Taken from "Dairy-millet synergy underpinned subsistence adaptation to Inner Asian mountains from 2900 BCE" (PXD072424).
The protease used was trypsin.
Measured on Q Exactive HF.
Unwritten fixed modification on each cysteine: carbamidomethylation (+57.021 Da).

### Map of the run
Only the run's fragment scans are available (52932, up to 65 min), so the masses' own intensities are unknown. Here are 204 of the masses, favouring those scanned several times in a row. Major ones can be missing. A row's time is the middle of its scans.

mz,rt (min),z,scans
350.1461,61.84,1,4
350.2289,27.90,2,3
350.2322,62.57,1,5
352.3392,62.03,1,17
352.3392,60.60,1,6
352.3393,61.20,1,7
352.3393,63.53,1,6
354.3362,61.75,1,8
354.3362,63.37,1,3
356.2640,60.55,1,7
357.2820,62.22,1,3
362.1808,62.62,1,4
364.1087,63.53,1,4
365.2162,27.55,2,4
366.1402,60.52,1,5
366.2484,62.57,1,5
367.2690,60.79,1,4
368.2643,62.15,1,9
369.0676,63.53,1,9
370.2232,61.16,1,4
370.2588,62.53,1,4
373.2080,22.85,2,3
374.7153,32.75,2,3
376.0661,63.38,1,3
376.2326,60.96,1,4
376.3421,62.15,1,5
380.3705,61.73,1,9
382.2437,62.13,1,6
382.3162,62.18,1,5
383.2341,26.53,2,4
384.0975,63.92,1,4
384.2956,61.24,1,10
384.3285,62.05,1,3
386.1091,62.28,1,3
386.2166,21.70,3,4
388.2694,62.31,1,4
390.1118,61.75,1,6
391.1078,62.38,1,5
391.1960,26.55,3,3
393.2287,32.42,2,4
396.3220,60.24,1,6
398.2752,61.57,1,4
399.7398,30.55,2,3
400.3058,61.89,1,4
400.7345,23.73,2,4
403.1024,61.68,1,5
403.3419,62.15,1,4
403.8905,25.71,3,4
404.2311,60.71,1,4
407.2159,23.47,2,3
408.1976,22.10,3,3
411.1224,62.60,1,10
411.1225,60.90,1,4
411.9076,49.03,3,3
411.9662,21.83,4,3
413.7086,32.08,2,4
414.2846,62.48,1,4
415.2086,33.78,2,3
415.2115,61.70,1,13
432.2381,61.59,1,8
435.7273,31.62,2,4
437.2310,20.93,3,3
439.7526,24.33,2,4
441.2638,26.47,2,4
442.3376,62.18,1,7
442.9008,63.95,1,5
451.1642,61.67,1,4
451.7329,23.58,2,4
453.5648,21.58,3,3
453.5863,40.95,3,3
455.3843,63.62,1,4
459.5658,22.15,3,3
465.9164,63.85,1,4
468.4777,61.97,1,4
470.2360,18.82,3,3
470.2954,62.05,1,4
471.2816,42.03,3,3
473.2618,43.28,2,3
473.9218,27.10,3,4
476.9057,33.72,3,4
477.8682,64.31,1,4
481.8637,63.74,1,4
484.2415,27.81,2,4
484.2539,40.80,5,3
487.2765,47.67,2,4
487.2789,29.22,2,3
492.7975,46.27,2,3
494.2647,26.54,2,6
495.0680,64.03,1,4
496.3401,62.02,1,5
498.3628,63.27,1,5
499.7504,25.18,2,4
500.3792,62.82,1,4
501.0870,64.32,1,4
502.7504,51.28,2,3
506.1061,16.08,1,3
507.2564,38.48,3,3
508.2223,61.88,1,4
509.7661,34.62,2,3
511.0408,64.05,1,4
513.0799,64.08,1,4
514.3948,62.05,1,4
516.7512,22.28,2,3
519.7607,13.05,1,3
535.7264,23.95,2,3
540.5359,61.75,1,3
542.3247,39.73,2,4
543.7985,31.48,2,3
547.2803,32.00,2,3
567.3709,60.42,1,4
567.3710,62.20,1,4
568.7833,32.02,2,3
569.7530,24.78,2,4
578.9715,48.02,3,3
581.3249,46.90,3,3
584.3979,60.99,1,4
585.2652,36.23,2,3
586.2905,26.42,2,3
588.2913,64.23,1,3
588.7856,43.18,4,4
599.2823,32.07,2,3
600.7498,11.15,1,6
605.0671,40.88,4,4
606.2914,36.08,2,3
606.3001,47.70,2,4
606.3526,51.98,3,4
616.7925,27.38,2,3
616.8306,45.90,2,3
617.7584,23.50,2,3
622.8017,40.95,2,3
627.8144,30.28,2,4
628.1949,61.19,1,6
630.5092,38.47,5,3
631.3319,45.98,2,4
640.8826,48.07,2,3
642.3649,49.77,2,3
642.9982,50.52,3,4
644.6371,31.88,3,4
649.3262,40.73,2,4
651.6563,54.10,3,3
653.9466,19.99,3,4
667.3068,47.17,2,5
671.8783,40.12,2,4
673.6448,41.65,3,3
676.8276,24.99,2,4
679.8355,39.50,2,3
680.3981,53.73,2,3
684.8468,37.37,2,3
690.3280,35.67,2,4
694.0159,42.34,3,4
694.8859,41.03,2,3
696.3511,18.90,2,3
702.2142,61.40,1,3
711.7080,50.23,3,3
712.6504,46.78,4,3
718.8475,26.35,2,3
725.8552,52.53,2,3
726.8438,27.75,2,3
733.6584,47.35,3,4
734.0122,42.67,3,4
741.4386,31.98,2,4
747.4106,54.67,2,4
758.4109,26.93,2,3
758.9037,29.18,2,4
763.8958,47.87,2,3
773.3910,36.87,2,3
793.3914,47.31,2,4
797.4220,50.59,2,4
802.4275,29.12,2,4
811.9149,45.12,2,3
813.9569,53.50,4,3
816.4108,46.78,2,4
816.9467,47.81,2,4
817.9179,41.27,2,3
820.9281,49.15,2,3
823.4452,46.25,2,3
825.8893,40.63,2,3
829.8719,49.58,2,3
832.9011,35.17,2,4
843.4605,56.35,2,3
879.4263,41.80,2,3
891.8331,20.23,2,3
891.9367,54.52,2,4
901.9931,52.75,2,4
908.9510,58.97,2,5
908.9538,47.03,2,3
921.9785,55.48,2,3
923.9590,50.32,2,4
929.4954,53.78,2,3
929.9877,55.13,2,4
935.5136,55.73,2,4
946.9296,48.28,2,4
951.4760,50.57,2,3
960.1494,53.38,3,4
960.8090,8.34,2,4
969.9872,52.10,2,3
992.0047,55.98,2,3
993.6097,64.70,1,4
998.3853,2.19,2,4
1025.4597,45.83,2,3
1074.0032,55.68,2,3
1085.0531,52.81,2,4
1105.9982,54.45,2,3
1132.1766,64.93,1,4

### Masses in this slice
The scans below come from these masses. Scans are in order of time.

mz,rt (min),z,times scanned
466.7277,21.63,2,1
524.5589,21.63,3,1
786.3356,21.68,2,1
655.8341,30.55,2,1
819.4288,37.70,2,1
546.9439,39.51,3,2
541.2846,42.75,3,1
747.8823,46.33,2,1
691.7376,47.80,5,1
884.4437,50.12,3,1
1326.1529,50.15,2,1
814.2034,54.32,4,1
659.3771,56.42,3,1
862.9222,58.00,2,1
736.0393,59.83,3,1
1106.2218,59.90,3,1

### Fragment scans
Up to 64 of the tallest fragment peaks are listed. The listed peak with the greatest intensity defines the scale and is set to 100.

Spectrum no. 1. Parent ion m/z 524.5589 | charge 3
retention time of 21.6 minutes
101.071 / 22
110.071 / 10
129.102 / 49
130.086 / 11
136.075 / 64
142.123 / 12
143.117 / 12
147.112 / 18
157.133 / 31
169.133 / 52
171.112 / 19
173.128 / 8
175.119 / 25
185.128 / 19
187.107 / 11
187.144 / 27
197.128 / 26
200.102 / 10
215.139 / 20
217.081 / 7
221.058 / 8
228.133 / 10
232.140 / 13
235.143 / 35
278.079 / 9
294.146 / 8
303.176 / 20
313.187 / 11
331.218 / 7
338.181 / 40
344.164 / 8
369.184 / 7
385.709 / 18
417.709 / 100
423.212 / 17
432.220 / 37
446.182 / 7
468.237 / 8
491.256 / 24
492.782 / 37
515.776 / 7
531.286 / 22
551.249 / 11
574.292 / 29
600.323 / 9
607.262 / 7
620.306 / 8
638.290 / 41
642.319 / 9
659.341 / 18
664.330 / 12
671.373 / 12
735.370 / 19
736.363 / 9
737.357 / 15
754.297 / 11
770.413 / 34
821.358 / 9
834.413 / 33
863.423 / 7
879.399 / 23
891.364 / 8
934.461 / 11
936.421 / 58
Shortlist:
* YVSETTHADN[Deamidated]DYR 0.40
Ions assigned: 110.07: imm H, 136.08: imm Y, 175.12: y1, 235.14: a2, 338.18: y2, 446.18: y7²⁺, 754.30: y6, 891.36: y7

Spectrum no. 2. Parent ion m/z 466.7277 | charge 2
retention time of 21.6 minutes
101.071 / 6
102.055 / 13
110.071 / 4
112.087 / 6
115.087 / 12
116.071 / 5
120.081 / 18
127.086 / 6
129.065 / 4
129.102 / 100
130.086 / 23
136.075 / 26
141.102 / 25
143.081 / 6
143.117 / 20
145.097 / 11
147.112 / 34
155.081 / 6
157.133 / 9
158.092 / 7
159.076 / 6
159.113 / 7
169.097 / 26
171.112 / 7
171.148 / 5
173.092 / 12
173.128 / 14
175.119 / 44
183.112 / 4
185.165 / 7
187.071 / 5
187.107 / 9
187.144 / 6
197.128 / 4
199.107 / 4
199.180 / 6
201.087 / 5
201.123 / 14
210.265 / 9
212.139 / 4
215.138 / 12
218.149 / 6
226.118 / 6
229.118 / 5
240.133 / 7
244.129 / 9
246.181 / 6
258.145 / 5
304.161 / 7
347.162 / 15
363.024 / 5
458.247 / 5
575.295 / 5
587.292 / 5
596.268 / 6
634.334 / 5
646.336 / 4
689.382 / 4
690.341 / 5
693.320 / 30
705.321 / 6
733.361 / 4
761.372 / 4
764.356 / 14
Shortlist:
* APAPYQ[Deamidated]ER 0.95
Ions assigned: 102.06: imm E, 112.09: imm R-NH3, 136.08: imm Y, 141.10: a2, 158.09: y1-NH3, 169.10: b2, 175.12: y1, 212.14: a3, 240.13: b3, 304.16: y2, 347.16: y5²⁺, 596.27: y4, 693.32: y5, 764.36: y6

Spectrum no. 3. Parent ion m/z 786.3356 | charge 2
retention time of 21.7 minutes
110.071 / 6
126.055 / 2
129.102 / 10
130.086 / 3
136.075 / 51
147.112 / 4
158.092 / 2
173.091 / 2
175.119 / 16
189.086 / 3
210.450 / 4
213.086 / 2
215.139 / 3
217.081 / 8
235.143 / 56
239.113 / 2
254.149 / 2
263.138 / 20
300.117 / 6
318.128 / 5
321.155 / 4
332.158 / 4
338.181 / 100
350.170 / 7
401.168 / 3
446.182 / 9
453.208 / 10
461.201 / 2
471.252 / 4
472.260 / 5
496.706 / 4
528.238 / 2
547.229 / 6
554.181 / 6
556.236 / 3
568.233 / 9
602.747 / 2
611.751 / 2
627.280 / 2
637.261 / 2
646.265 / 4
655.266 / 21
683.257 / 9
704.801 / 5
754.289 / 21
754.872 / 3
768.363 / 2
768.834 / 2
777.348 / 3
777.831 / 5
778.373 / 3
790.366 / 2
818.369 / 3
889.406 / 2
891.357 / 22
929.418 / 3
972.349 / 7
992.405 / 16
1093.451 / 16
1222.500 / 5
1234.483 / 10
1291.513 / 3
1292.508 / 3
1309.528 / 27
Shortlist:
* YVSETTHADN[Deamidated]DYR 0.99
Ions assigned: 110.07: imm H, 136.08: imm Y, 158.09: y1-NH3, 175.12: y1, 189.09: internal SE-CO, 217.08: internal SE, 235.14: a2, 239.11: internal TH, 263.14: b2, 300.12: internal SET-H2O, 318.13: internal SET, 321.16: y2-NH3, 332.16: b3-H2O, 338.18: y2, 350.17: b3, 446.18: y7²⁺, 453.21: y3, 461.20: b4-H2O, 496.71: y8²⁺, 547.23: y9²⁺, 568.23: y4, 602.75: y10-H2O²⁺, 611.75: y10²⁺, 646.27: y11-H2O²⁺, 655.27: y11²⁺, 683.26: y5, 704.80: y12²⁺, 790.37: a7, 818.37: b7, 889.41: b8, 891.36: y7, 992.41: y8, 1093.45: y9, 1222.50: y10, 1234.48: b11, 1291.51: y11-H2O, 1292.51: y11-NH3, 1309.53: y11

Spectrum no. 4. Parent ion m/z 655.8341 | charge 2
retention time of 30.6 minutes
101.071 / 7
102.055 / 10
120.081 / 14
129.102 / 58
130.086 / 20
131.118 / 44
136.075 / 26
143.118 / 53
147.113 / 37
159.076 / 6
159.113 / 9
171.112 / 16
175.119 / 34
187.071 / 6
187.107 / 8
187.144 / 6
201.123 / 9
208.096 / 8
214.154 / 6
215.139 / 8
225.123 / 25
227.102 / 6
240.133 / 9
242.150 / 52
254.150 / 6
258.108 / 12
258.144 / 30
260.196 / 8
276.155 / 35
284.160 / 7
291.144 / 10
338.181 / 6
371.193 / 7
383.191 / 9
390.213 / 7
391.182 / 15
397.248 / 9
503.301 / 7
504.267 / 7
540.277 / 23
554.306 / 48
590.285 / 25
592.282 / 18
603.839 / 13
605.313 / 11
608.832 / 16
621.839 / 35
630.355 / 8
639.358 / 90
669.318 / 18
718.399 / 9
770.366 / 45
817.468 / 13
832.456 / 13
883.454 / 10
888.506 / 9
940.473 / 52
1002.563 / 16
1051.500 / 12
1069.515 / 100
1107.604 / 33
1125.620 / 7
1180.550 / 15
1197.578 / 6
Shortlist:
* IQEGLTETTYR 0.99
Ions assigned: 101.07: imm Q, 102.06: imm E, 136.08: imm Y, 175.12: y1, 214.15: a2, 225.12: b2-NH3, 242.15: b2, 338.18: y2, 371.19: b3, 540.28: y4, 590.29: y10-H2O²⁺, 669.32: y5, 770.37: y6, 883.45: y7, 940.47: y8, 1051.50: y9-H2O, 1069.52: y9, 1180.55: y10-NH3, 1197.58: y10

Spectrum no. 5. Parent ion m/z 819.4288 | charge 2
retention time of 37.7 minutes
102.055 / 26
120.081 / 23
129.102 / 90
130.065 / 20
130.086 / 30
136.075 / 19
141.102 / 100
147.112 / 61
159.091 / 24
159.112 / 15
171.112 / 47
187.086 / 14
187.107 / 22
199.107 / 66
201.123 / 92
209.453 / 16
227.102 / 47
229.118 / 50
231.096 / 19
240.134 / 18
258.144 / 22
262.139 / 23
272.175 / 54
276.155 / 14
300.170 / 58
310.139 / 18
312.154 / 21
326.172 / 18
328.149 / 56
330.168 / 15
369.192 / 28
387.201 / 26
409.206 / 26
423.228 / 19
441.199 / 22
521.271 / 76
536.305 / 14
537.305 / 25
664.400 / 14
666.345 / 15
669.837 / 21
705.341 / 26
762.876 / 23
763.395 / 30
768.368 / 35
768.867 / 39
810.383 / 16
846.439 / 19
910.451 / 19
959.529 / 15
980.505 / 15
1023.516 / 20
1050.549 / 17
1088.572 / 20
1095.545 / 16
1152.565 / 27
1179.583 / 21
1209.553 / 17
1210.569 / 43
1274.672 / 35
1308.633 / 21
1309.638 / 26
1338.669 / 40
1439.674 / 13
Shortlist:
* IWSVELM[Oxidation]NKPGGYK 0.90
Ions assigned: 102.06: imm E, 129.10: y1-H2O, 130.09: y1-NH3, 136.08: imm Y, 147.11: y1, 159.09: imm W, 272.18: a2, 300.17: b2, 369.19: b3-H2O, 387.20: b3, 521.27: y5, 669.84: y12²⁺, 762.88: y13²⁺, 846.44: y8-CH4SO, 910.45: y8, 959.53: y9-CH4SO, 1023.52: y9, 1088.57: y10-CH4SO, 1152.57: y10, 1274.67: y12-CH4SO, 1338.67: y12

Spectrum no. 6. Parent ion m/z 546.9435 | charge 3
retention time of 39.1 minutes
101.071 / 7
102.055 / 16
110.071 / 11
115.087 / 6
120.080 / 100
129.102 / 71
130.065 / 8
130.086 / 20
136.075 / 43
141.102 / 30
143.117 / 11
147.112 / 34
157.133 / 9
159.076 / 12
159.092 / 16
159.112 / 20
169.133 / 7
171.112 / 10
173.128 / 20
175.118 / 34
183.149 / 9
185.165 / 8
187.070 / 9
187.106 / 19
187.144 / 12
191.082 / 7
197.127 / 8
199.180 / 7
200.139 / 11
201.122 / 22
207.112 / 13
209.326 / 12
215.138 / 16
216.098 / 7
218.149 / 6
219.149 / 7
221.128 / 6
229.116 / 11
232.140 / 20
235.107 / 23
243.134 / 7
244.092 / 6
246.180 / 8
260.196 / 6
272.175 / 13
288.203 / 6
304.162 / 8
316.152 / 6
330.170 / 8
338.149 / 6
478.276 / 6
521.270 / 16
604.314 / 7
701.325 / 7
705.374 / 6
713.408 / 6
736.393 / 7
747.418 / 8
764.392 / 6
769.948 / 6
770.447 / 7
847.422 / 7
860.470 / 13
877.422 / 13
Shortlist:
* IWSVELM[Oxidation]N[Deamidated]KPGGYK 0.50
Ions assigned: 102.06: imm E, 129.10: y1-H2O, 130.09: y1-NH3, 136.08: imm Y, 147.11: y1, 159.09: imm W, 272.18: a2, 521.27: y5, 764.39: y7

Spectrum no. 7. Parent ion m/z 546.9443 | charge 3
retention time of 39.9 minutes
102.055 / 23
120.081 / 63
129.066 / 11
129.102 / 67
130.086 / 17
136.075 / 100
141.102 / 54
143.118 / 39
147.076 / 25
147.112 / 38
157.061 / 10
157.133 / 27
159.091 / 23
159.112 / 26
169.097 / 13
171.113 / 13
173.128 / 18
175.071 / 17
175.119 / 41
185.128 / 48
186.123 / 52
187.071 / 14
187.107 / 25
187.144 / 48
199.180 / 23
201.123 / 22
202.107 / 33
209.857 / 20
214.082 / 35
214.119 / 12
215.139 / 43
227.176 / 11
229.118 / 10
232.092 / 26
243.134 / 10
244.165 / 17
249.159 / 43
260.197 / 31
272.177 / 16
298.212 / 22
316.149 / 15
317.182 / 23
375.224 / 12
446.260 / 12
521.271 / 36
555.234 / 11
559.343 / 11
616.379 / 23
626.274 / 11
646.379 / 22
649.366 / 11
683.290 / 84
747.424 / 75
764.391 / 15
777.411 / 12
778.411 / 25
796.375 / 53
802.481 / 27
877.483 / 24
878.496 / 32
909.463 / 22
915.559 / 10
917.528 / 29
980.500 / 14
Shortlist:
* IWSVELM[Oxidation]N[Deamidated]KPGGYK 0.75
Ions assigned: 102.06: imm E, 129.10: y1-H2O, 130.09: y1-NH3, 136.08: imm Y, 147.08: y2-NH3²⁺, 147.11: y1, 159.09: imm W, 272.18: a2, 521.27: y5, 649.37: y6, 764.39: y7

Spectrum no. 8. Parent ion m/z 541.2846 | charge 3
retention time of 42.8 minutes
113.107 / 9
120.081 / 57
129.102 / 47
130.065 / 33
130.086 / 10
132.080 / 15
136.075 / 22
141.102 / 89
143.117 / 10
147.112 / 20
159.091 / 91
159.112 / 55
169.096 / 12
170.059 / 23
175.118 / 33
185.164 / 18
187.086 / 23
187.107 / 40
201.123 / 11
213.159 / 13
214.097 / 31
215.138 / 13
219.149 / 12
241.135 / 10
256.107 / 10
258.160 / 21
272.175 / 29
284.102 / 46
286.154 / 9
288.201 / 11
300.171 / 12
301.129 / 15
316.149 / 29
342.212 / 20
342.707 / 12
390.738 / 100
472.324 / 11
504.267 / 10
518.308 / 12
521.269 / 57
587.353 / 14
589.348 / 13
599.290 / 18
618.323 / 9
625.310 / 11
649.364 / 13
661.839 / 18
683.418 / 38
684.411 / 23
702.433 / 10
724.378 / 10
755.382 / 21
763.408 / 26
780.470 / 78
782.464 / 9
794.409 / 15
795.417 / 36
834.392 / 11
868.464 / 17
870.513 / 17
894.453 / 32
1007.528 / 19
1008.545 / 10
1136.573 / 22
Relative to scan 5, the neutral mass is about 16.01 Da lighter. Shared peaks include scan 5's b2, y1 and y5. Shifted by that mass, divided by the ion's charge: scan 5's y8 to 894.45, y10 to 1136.57, y12²⁺ to 661.84.
Shortlist:
* IWSVELMNKPGGYK 0.99
Ions assigned: 129.10: y1-H2O, 130.09: y1-NH3, 136.08: imm Y, 147.11: y1, 159.09: imm W, 272.18: a2, 300.17: b2, 316.15: internal SVE, 504.27: y9²⁺, 521.27: y5, 618.32: y11²⁺, 649.36: y6, 661.84: y12²⁺, 763.41: y7, 894.45: y8, 1007.53: y9, 1136.57: y10

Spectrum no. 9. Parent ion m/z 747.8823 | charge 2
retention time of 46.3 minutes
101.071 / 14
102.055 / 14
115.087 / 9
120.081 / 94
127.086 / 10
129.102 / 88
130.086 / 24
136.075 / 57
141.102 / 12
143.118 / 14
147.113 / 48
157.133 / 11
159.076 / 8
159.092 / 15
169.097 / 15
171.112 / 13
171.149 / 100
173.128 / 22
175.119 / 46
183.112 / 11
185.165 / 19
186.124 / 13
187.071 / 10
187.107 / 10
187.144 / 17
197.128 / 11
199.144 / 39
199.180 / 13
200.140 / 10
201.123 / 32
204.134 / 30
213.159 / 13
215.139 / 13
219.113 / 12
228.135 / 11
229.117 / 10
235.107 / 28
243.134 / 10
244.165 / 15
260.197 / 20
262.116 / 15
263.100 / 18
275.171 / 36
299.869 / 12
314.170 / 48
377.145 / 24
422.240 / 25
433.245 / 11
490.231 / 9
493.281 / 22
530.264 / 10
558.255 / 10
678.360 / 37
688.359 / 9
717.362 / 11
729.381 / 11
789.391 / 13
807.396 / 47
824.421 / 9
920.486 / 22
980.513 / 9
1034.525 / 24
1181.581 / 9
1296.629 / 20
Shortlist:
* VVDFNIEGQAFAGK 0.99
Ions assigned: 101.07: imm Q, 102.06: imm E, 120.08: imm F, 129.10: y1-H2O, 130.09: y1-NH3, 147.11: y1, 159.08: internal EG-CO, 171.15: a2, 186.12: y2-H2O, 187.07: internal EG, 187.11: y2-NH3, 199.14: b2, 200.14: internal NI-CO, 204.13: y2, 215.14: internal IE-CO, 219.11: internal AF, 228.14: internal NI, 235.11: internal DF-CO, 243.13: internal IE, 262.12: internal FN, 263.10: internal DF, 275.17: y3, 314.17: b3, 377.15: internal DFN, 422.24: y4, 490.23: internal DFNI, 493.28: y5, 558.26: b5-NH3, 678.36: y7, 688.36: b6, 789.39: y8-H2O, 807.40: y8, 920.49: y9, 1034.53: y10, 1181.58: y11, 1296.63: y12

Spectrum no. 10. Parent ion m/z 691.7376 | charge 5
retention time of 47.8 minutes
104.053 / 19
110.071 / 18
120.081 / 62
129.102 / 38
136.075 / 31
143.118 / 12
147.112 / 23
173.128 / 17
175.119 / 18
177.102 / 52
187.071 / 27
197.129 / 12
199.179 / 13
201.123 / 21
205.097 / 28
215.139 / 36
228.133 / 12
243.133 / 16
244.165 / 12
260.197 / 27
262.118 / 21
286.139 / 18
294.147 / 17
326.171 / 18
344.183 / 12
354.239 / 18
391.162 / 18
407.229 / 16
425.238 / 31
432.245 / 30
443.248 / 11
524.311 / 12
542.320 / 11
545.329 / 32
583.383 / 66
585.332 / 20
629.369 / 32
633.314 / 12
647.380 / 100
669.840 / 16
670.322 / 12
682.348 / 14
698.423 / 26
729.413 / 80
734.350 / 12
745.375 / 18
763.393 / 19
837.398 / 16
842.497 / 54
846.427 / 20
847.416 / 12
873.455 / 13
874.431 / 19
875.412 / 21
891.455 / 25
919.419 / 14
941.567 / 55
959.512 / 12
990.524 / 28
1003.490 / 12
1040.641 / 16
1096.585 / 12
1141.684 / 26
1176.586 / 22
Shortlist:
* KTNLAGLMDGYFHHEASIEGGQ[Deamidated]HLNVNVMNR with an M+1 precursor 0.65
* KTN[Deamidated]LAGLMDGYFHHEASIEGGQHLNVNVMNR with an M+1 precursor 0.20
Ions assigned, taking the likeliest candidate: 104.05: imm M, 110.07: imm H, 120.08: imm F, 136.08: imm Y, 175.12: y1, 585.33: b6, 633.31: y5, 670.32: y12²⁺, 698.42: b7, 837.40: y22³⁺, 846.43: y7, 919.42: y24³⁺, 959.51: y8, 1003.49: y18²⁺, 1096.59: y9

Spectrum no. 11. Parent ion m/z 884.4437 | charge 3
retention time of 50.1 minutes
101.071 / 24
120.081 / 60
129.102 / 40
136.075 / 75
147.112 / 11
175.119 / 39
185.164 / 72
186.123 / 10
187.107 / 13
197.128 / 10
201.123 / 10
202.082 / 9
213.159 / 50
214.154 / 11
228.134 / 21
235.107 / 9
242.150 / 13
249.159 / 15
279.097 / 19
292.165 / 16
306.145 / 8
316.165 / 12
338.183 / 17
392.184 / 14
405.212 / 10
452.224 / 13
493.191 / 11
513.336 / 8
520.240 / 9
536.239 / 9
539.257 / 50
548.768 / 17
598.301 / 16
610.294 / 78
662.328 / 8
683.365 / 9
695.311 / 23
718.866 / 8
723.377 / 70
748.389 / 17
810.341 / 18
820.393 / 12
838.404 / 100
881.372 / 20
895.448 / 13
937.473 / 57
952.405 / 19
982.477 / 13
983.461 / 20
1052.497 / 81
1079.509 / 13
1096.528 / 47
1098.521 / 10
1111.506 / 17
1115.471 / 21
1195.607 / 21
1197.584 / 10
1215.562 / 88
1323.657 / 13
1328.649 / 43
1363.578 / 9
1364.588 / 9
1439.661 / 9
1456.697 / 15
Shortlist:
* LVYKEDFSNVQLYDVDIASNYR 0.90
Ions assigned: 101.07: imm Q, 120.08: imm F, 136.08: imm Y, 175.12: y1, 185.16: a2, 202.08: internal SN, 213.16: b2, 214.15: internal QL-CO, 228.13: internal VQ, 235.11: internal FS, 242.15: internal QL, 279.10: internal YD, 292.17: internal YK, 338.18: y2, 392.18: internal LYD, 405.21: internal QLY, 452.22: y3, 493.19: internal YDVD, 520.24: internal KEDF, 539.26: y4, 548.77: b9²⁺, 598.30: b10²⁺, 610.29: y5, 662.33: b11²⁺, 718.87: b12²⁺, 723.38: y6, 748.39: b6, 820.39: y7-H2O, 838.40: y7, 895.45: b7, 937.47: y8, 982.48: b8, 1052.50: y9, 1079.51: b9-NH3, 1096.53: b9, 1195.61: b10, 1215.56: y10, 1323.66: b11, 1328.65: y11, 1456.70: y12

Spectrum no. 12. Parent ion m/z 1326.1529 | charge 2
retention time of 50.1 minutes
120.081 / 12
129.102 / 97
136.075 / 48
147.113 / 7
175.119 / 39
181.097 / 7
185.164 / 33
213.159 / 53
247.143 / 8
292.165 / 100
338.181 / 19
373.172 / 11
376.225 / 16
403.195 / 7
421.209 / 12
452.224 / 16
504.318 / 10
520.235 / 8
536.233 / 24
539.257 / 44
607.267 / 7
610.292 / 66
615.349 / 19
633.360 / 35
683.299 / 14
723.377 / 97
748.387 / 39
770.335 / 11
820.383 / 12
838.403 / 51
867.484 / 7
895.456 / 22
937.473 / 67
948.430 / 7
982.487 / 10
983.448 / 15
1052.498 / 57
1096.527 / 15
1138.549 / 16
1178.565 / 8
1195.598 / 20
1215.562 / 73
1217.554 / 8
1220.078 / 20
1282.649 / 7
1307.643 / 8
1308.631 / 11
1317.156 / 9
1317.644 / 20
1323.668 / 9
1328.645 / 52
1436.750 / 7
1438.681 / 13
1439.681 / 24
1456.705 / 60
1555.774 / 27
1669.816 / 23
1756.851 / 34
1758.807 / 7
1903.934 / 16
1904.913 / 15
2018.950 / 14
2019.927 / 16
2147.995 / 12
The same neutral mass as scan 11, in a different charge state and at about the same time. Recurring here: scan 11's y5, y6, y7, y8, y9, y10, y11 and y12.
Shortlist:
* LVYKEDFSNVQLYDVDIASNYR 0.99
Ions assigned: 120.08: imm F, 136.08: imm Y, 175.12: y1, 185.16: a2, 213.16: b2, 292.17: internal YK, 338.18: y2, 373.17: internal KED, 376.23: b3, 403.20: internal YKE-H2O, 421.21: internal YKE, 452.22: y3, 504.32: b4, 536.23: internal YKED, 539.26: y4, 610.29: y5, 615.35: b5-H2O, 633.36: b5, 723.38: y6, 748.39: b6, 838.40: y7, 895.46: b7, 937.47: y8, 982.49: b8, 1052.50: y9, 1096.53: b9, 1138.55: y19²⁺, 1178.57: b10-NH3, 1195.60: b10, 1215.56: y10, 1220.08: y20²⁺, 1317.16: parent-H2O²⁺, 1317.64: parent-NH3²⁺, 1323.67: b11, 1328.65: y11, 1436.75: b12, 1439.68: y12-NH3, 1456.71: y12, 1555.77: y13, 1669.82: y14, 1756.85: y15, 1903.93: y16, 2018.95: y17, 2148.00: y18

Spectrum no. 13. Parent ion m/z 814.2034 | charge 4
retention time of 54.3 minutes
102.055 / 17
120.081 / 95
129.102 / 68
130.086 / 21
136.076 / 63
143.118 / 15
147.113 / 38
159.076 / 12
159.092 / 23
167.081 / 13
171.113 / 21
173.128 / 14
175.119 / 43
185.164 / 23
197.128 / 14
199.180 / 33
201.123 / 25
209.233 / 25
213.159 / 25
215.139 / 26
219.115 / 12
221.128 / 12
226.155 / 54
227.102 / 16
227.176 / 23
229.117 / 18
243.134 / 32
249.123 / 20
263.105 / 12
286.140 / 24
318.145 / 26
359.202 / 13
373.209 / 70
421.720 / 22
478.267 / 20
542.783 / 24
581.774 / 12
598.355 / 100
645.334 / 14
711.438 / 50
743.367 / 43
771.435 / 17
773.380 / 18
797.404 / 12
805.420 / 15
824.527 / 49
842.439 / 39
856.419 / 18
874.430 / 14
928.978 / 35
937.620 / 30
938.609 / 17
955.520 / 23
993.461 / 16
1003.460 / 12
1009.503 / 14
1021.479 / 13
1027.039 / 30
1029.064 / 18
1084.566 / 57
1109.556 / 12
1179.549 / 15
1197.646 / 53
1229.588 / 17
Shortlist:
* RVAEGTQ[Deamidated]VLELPFKGDDITM[Oxidation]VLILPKPEK 0.80
Ions assigned: 102.06: imm E, 120.08: b2-NH3²⁺, 129.10: y1-H2O, 130.09: y1-NH3, 143.12: internal VA-CO, 147.11: y1, 159.08: internal GT, 171.11: internal VA, 185.16: internal VL-CO, 197.13: internal IT-H2O, 199.18: internal LI-CO, 201.12: internal Q[Deamidated]V-CO, 213.16: internal VL, 215.14: internal IT, 226.16: internal PK, 227.10: internal PE, 227.18: internal LI, 229.12: internal Q[Deamidated]V, 243.13: internal LE, 373.21: y3, 421.72: b8²⁺, 478.27: b9²⁺, 542.78: b10²⁺, 598.36: y5, 711.44: y6, 743.37: b7, 805.42: b15-NH3²⁺, 824.53: y7, 842.44: b8, 928.98: b17²⁺, 937.62: y8, 955.52: b9, 1027.04: b19-H2O²⁺, 1029.06: y18²⁺, 1084.57: b10, 1109.56: b20²⁺, 1197.65: b11

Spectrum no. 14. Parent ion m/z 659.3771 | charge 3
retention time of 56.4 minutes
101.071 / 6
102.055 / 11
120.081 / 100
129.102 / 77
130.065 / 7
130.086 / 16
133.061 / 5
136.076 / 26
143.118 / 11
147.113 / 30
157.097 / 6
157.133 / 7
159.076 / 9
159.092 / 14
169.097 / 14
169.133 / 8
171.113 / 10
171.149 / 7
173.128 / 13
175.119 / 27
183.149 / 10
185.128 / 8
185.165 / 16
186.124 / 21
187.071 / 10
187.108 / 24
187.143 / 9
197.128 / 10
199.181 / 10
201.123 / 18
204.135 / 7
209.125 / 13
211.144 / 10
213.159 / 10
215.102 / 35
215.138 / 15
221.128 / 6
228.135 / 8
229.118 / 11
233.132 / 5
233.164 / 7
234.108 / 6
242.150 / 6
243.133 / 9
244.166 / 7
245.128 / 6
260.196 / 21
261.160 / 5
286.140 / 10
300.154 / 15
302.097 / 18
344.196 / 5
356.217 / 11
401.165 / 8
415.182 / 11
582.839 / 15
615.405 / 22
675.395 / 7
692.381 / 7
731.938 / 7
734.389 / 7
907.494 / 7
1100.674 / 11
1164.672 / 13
Shortlist:
* VDADLIGKPLM[Oxidation]LTAYVLK 0.99
Ions assigned: 129.10: y1-H2O, 130.09: y1-NH3, 136.08: imm Y, 147.11: y1, 187.11: a2, 215.10: b2, 260.20: y2, 286.14: b3, 300.15: internal ADL, 302.10: internal DAD, 401.17: b4, 415.18: internal DADL, 582.84: y10²⁺, 675.40: y12²⁺, 692.38: b13²⁺, 731.94: y13²⁺, 1100.67: y10-CH4SO, 1164.67: y10

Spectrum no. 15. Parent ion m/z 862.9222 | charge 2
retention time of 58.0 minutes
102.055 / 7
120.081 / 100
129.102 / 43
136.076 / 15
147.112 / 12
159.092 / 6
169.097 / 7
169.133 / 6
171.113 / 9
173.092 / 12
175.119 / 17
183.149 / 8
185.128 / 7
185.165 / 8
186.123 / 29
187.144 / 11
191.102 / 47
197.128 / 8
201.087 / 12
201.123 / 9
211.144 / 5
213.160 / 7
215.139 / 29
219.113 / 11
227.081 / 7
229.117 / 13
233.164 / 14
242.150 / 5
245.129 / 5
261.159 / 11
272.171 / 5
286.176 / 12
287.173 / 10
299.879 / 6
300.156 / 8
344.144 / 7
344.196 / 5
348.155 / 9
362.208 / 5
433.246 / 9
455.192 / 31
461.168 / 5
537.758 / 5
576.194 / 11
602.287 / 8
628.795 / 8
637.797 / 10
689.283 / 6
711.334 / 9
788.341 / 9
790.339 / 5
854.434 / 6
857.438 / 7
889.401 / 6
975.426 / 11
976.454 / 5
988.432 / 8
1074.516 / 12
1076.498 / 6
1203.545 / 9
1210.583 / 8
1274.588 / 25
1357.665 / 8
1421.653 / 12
Shortlist:
* GKTPTM[Oxidation]DDLVEAFLTA 0.95
Ions assigned: 102.06: imm E, 120.08: imm F, 169.10: b2-NH3, 173.09: y2-H2O, 185.17: internal LV-CO, 186.12: b2, 187.14: internal LT-CO, 191.10: y2, 197.13: internal LT-H2O, 201.09: internal EA, 201.12: internal DL-CO, 213.16: internal LV, 215.14: internal LT, 219.11: internal AF, 229.12: internal DL, 233.16: internal FL-CO, 261.16: internal FL, 286.18: y3-H2O, 287.17: b3, 300.16: internal TPT, 344.14: internal DDL, 344.20: internal FLT-H2O, 348.16: internal EAF, 362.21: internal FLT, 433.25: y4-H2O, 461.17: internal PTM[Oxidation]D, 537.76: b10²⁺, 576.19: internal PTM[Oxidation]DD, 602.29: b11²⁺, 628.80: b12-H2O²⁺, 637.80: b12²⁺, 689.28: internal PTM[Oxidation]DDL, 711.33: b13²⁺, 975.43: b9, 1074.52: b10, 1203.55: b11, 1210.58: b12-CH4SO, 1274.59: b12, 1357.67: b13-CH4SO, 1421.65: b13

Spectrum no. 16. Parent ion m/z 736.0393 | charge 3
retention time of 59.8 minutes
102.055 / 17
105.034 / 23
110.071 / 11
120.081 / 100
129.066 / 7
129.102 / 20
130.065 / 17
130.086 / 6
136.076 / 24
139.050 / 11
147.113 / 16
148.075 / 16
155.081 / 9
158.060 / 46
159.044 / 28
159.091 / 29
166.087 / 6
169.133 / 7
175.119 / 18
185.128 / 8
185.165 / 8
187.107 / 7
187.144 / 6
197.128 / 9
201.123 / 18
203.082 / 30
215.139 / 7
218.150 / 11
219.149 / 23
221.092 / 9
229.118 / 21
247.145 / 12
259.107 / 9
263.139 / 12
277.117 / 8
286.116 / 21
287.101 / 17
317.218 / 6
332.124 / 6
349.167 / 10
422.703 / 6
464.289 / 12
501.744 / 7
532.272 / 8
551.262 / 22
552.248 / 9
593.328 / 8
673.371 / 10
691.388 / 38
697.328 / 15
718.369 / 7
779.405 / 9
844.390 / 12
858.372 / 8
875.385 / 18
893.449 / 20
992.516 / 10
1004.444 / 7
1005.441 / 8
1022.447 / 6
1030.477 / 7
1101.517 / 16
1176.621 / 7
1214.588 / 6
Shortlist:
* PGYLEHFWALVNWEFVAK 0.99
Ions assigned: 102.06: imm E, 110.07: imm H, 120.08: imm F, 129.10: y1-H2O, 130.09: y1-NH3, 136.08: imm Y, 147.11: y1, 155.08: b2, 159.09: imm W, 185.13: internal AL, 201.12: y2-NH3, 218.15: y2, 219.15: internal FV-CO, 221.09: internal GY, 247.15: internal FV, 259.11: internal EF-H2O, 277.12: internal EF, 317.22: y3, 349.17: b6²⁺, 422.70: b7²⁺, 464.29: y4, 551.26: b9²⁺, 593.33: y5, 697.33: b6, 779.41: y6, 844.39: b7, 893.45: y7, 992.52: y8, 1030.48: b8, 1101.52: b9, 1214.59: b10

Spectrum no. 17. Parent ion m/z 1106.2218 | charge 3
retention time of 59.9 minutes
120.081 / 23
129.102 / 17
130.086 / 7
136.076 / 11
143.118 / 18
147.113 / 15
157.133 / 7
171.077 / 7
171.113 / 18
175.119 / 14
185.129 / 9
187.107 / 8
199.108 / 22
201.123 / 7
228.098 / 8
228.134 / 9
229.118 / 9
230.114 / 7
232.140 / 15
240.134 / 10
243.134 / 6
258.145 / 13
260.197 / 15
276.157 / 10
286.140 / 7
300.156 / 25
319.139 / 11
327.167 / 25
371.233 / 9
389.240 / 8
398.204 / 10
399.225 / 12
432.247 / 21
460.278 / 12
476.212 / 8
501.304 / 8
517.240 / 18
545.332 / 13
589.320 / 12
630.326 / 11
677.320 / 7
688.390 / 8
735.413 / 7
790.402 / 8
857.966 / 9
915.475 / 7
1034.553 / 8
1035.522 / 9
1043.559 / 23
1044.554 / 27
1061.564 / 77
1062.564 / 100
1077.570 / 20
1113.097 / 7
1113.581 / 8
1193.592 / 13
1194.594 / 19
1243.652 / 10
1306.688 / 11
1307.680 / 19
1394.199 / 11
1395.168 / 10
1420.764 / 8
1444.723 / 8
Shortlist:
* GLSTGLGDEGGFAPNLDSN[Deamidated]REALELIVEAIEK with an M+1 precursor 0.85
Ions assigned: 120.08: imm F, 129.10: y1-H2O, 130.09: y1-NH3, 143.12: a2, 147.11: y1, 171.11: b2, 228.13: internal GLG, 240.13: b3-H2O, 258.15: b3, 276.16: y2, 286.14: internal LGD, 300.16: internal VEA, 371.23: y3-H2O, 389.24: y3, 398.20: b5-H2O, 460.28: y4, 589.32: y5, 688.39: y6, 857.97: y15²⁺, 915.48: y16²⁺, 1077.57: y19²⁺, 1113.10: y20²⁺, 1243.65: y23²⁺, 1394.20: y26²⁺

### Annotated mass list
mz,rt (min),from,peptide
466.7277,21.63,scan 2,APAPYQ[Deamidated]ER
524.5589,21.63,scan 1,YVSETTHADN[Deamidated]DYR (only a guess)
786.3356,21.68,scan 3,YVSETTHADN[Deamidated]DYR
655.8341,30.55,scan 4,IQEGLTETTYR
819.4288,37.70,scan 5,IWSVELM[Oxidation]NKPGGYK
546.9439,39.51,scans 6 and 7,IWSVELM[Oxidation]N[Deamidated]KPGGYK (uncertain)
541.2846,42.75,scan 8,IWSVELMNKPGGYK
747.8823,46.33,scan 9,VVDFNIEGQAFAGK
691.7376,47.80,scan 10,KTNLAGLMDGYFHHEASIEGGQ[Deamidated]HLNVNVMNR with an M+1 precursor (uncertain)
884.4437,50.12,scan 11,LVYKEDFSNVQLYDVDIASNYR
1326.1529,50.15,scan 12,LVYKEDFSNVQLYDVDIASNYR
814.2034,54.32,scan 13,RVAEGTQ[Deamidated]VLELPFKGDDITM[Oxidation]VLILPKPEK (uncertain)
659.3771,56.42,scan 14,VDADLIGKPLM[Oxidation]LTAYVLK
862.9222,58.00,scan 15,GKTPTM[Oxidation]DDLVEAFLTA
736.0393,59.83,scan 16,PGYLEHFWALVNWEFVAK
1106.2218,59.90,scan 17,GLSTGLGDEGGFAPNLDSN[Deamidated]REALELIVEAIEK with an M+1 precursor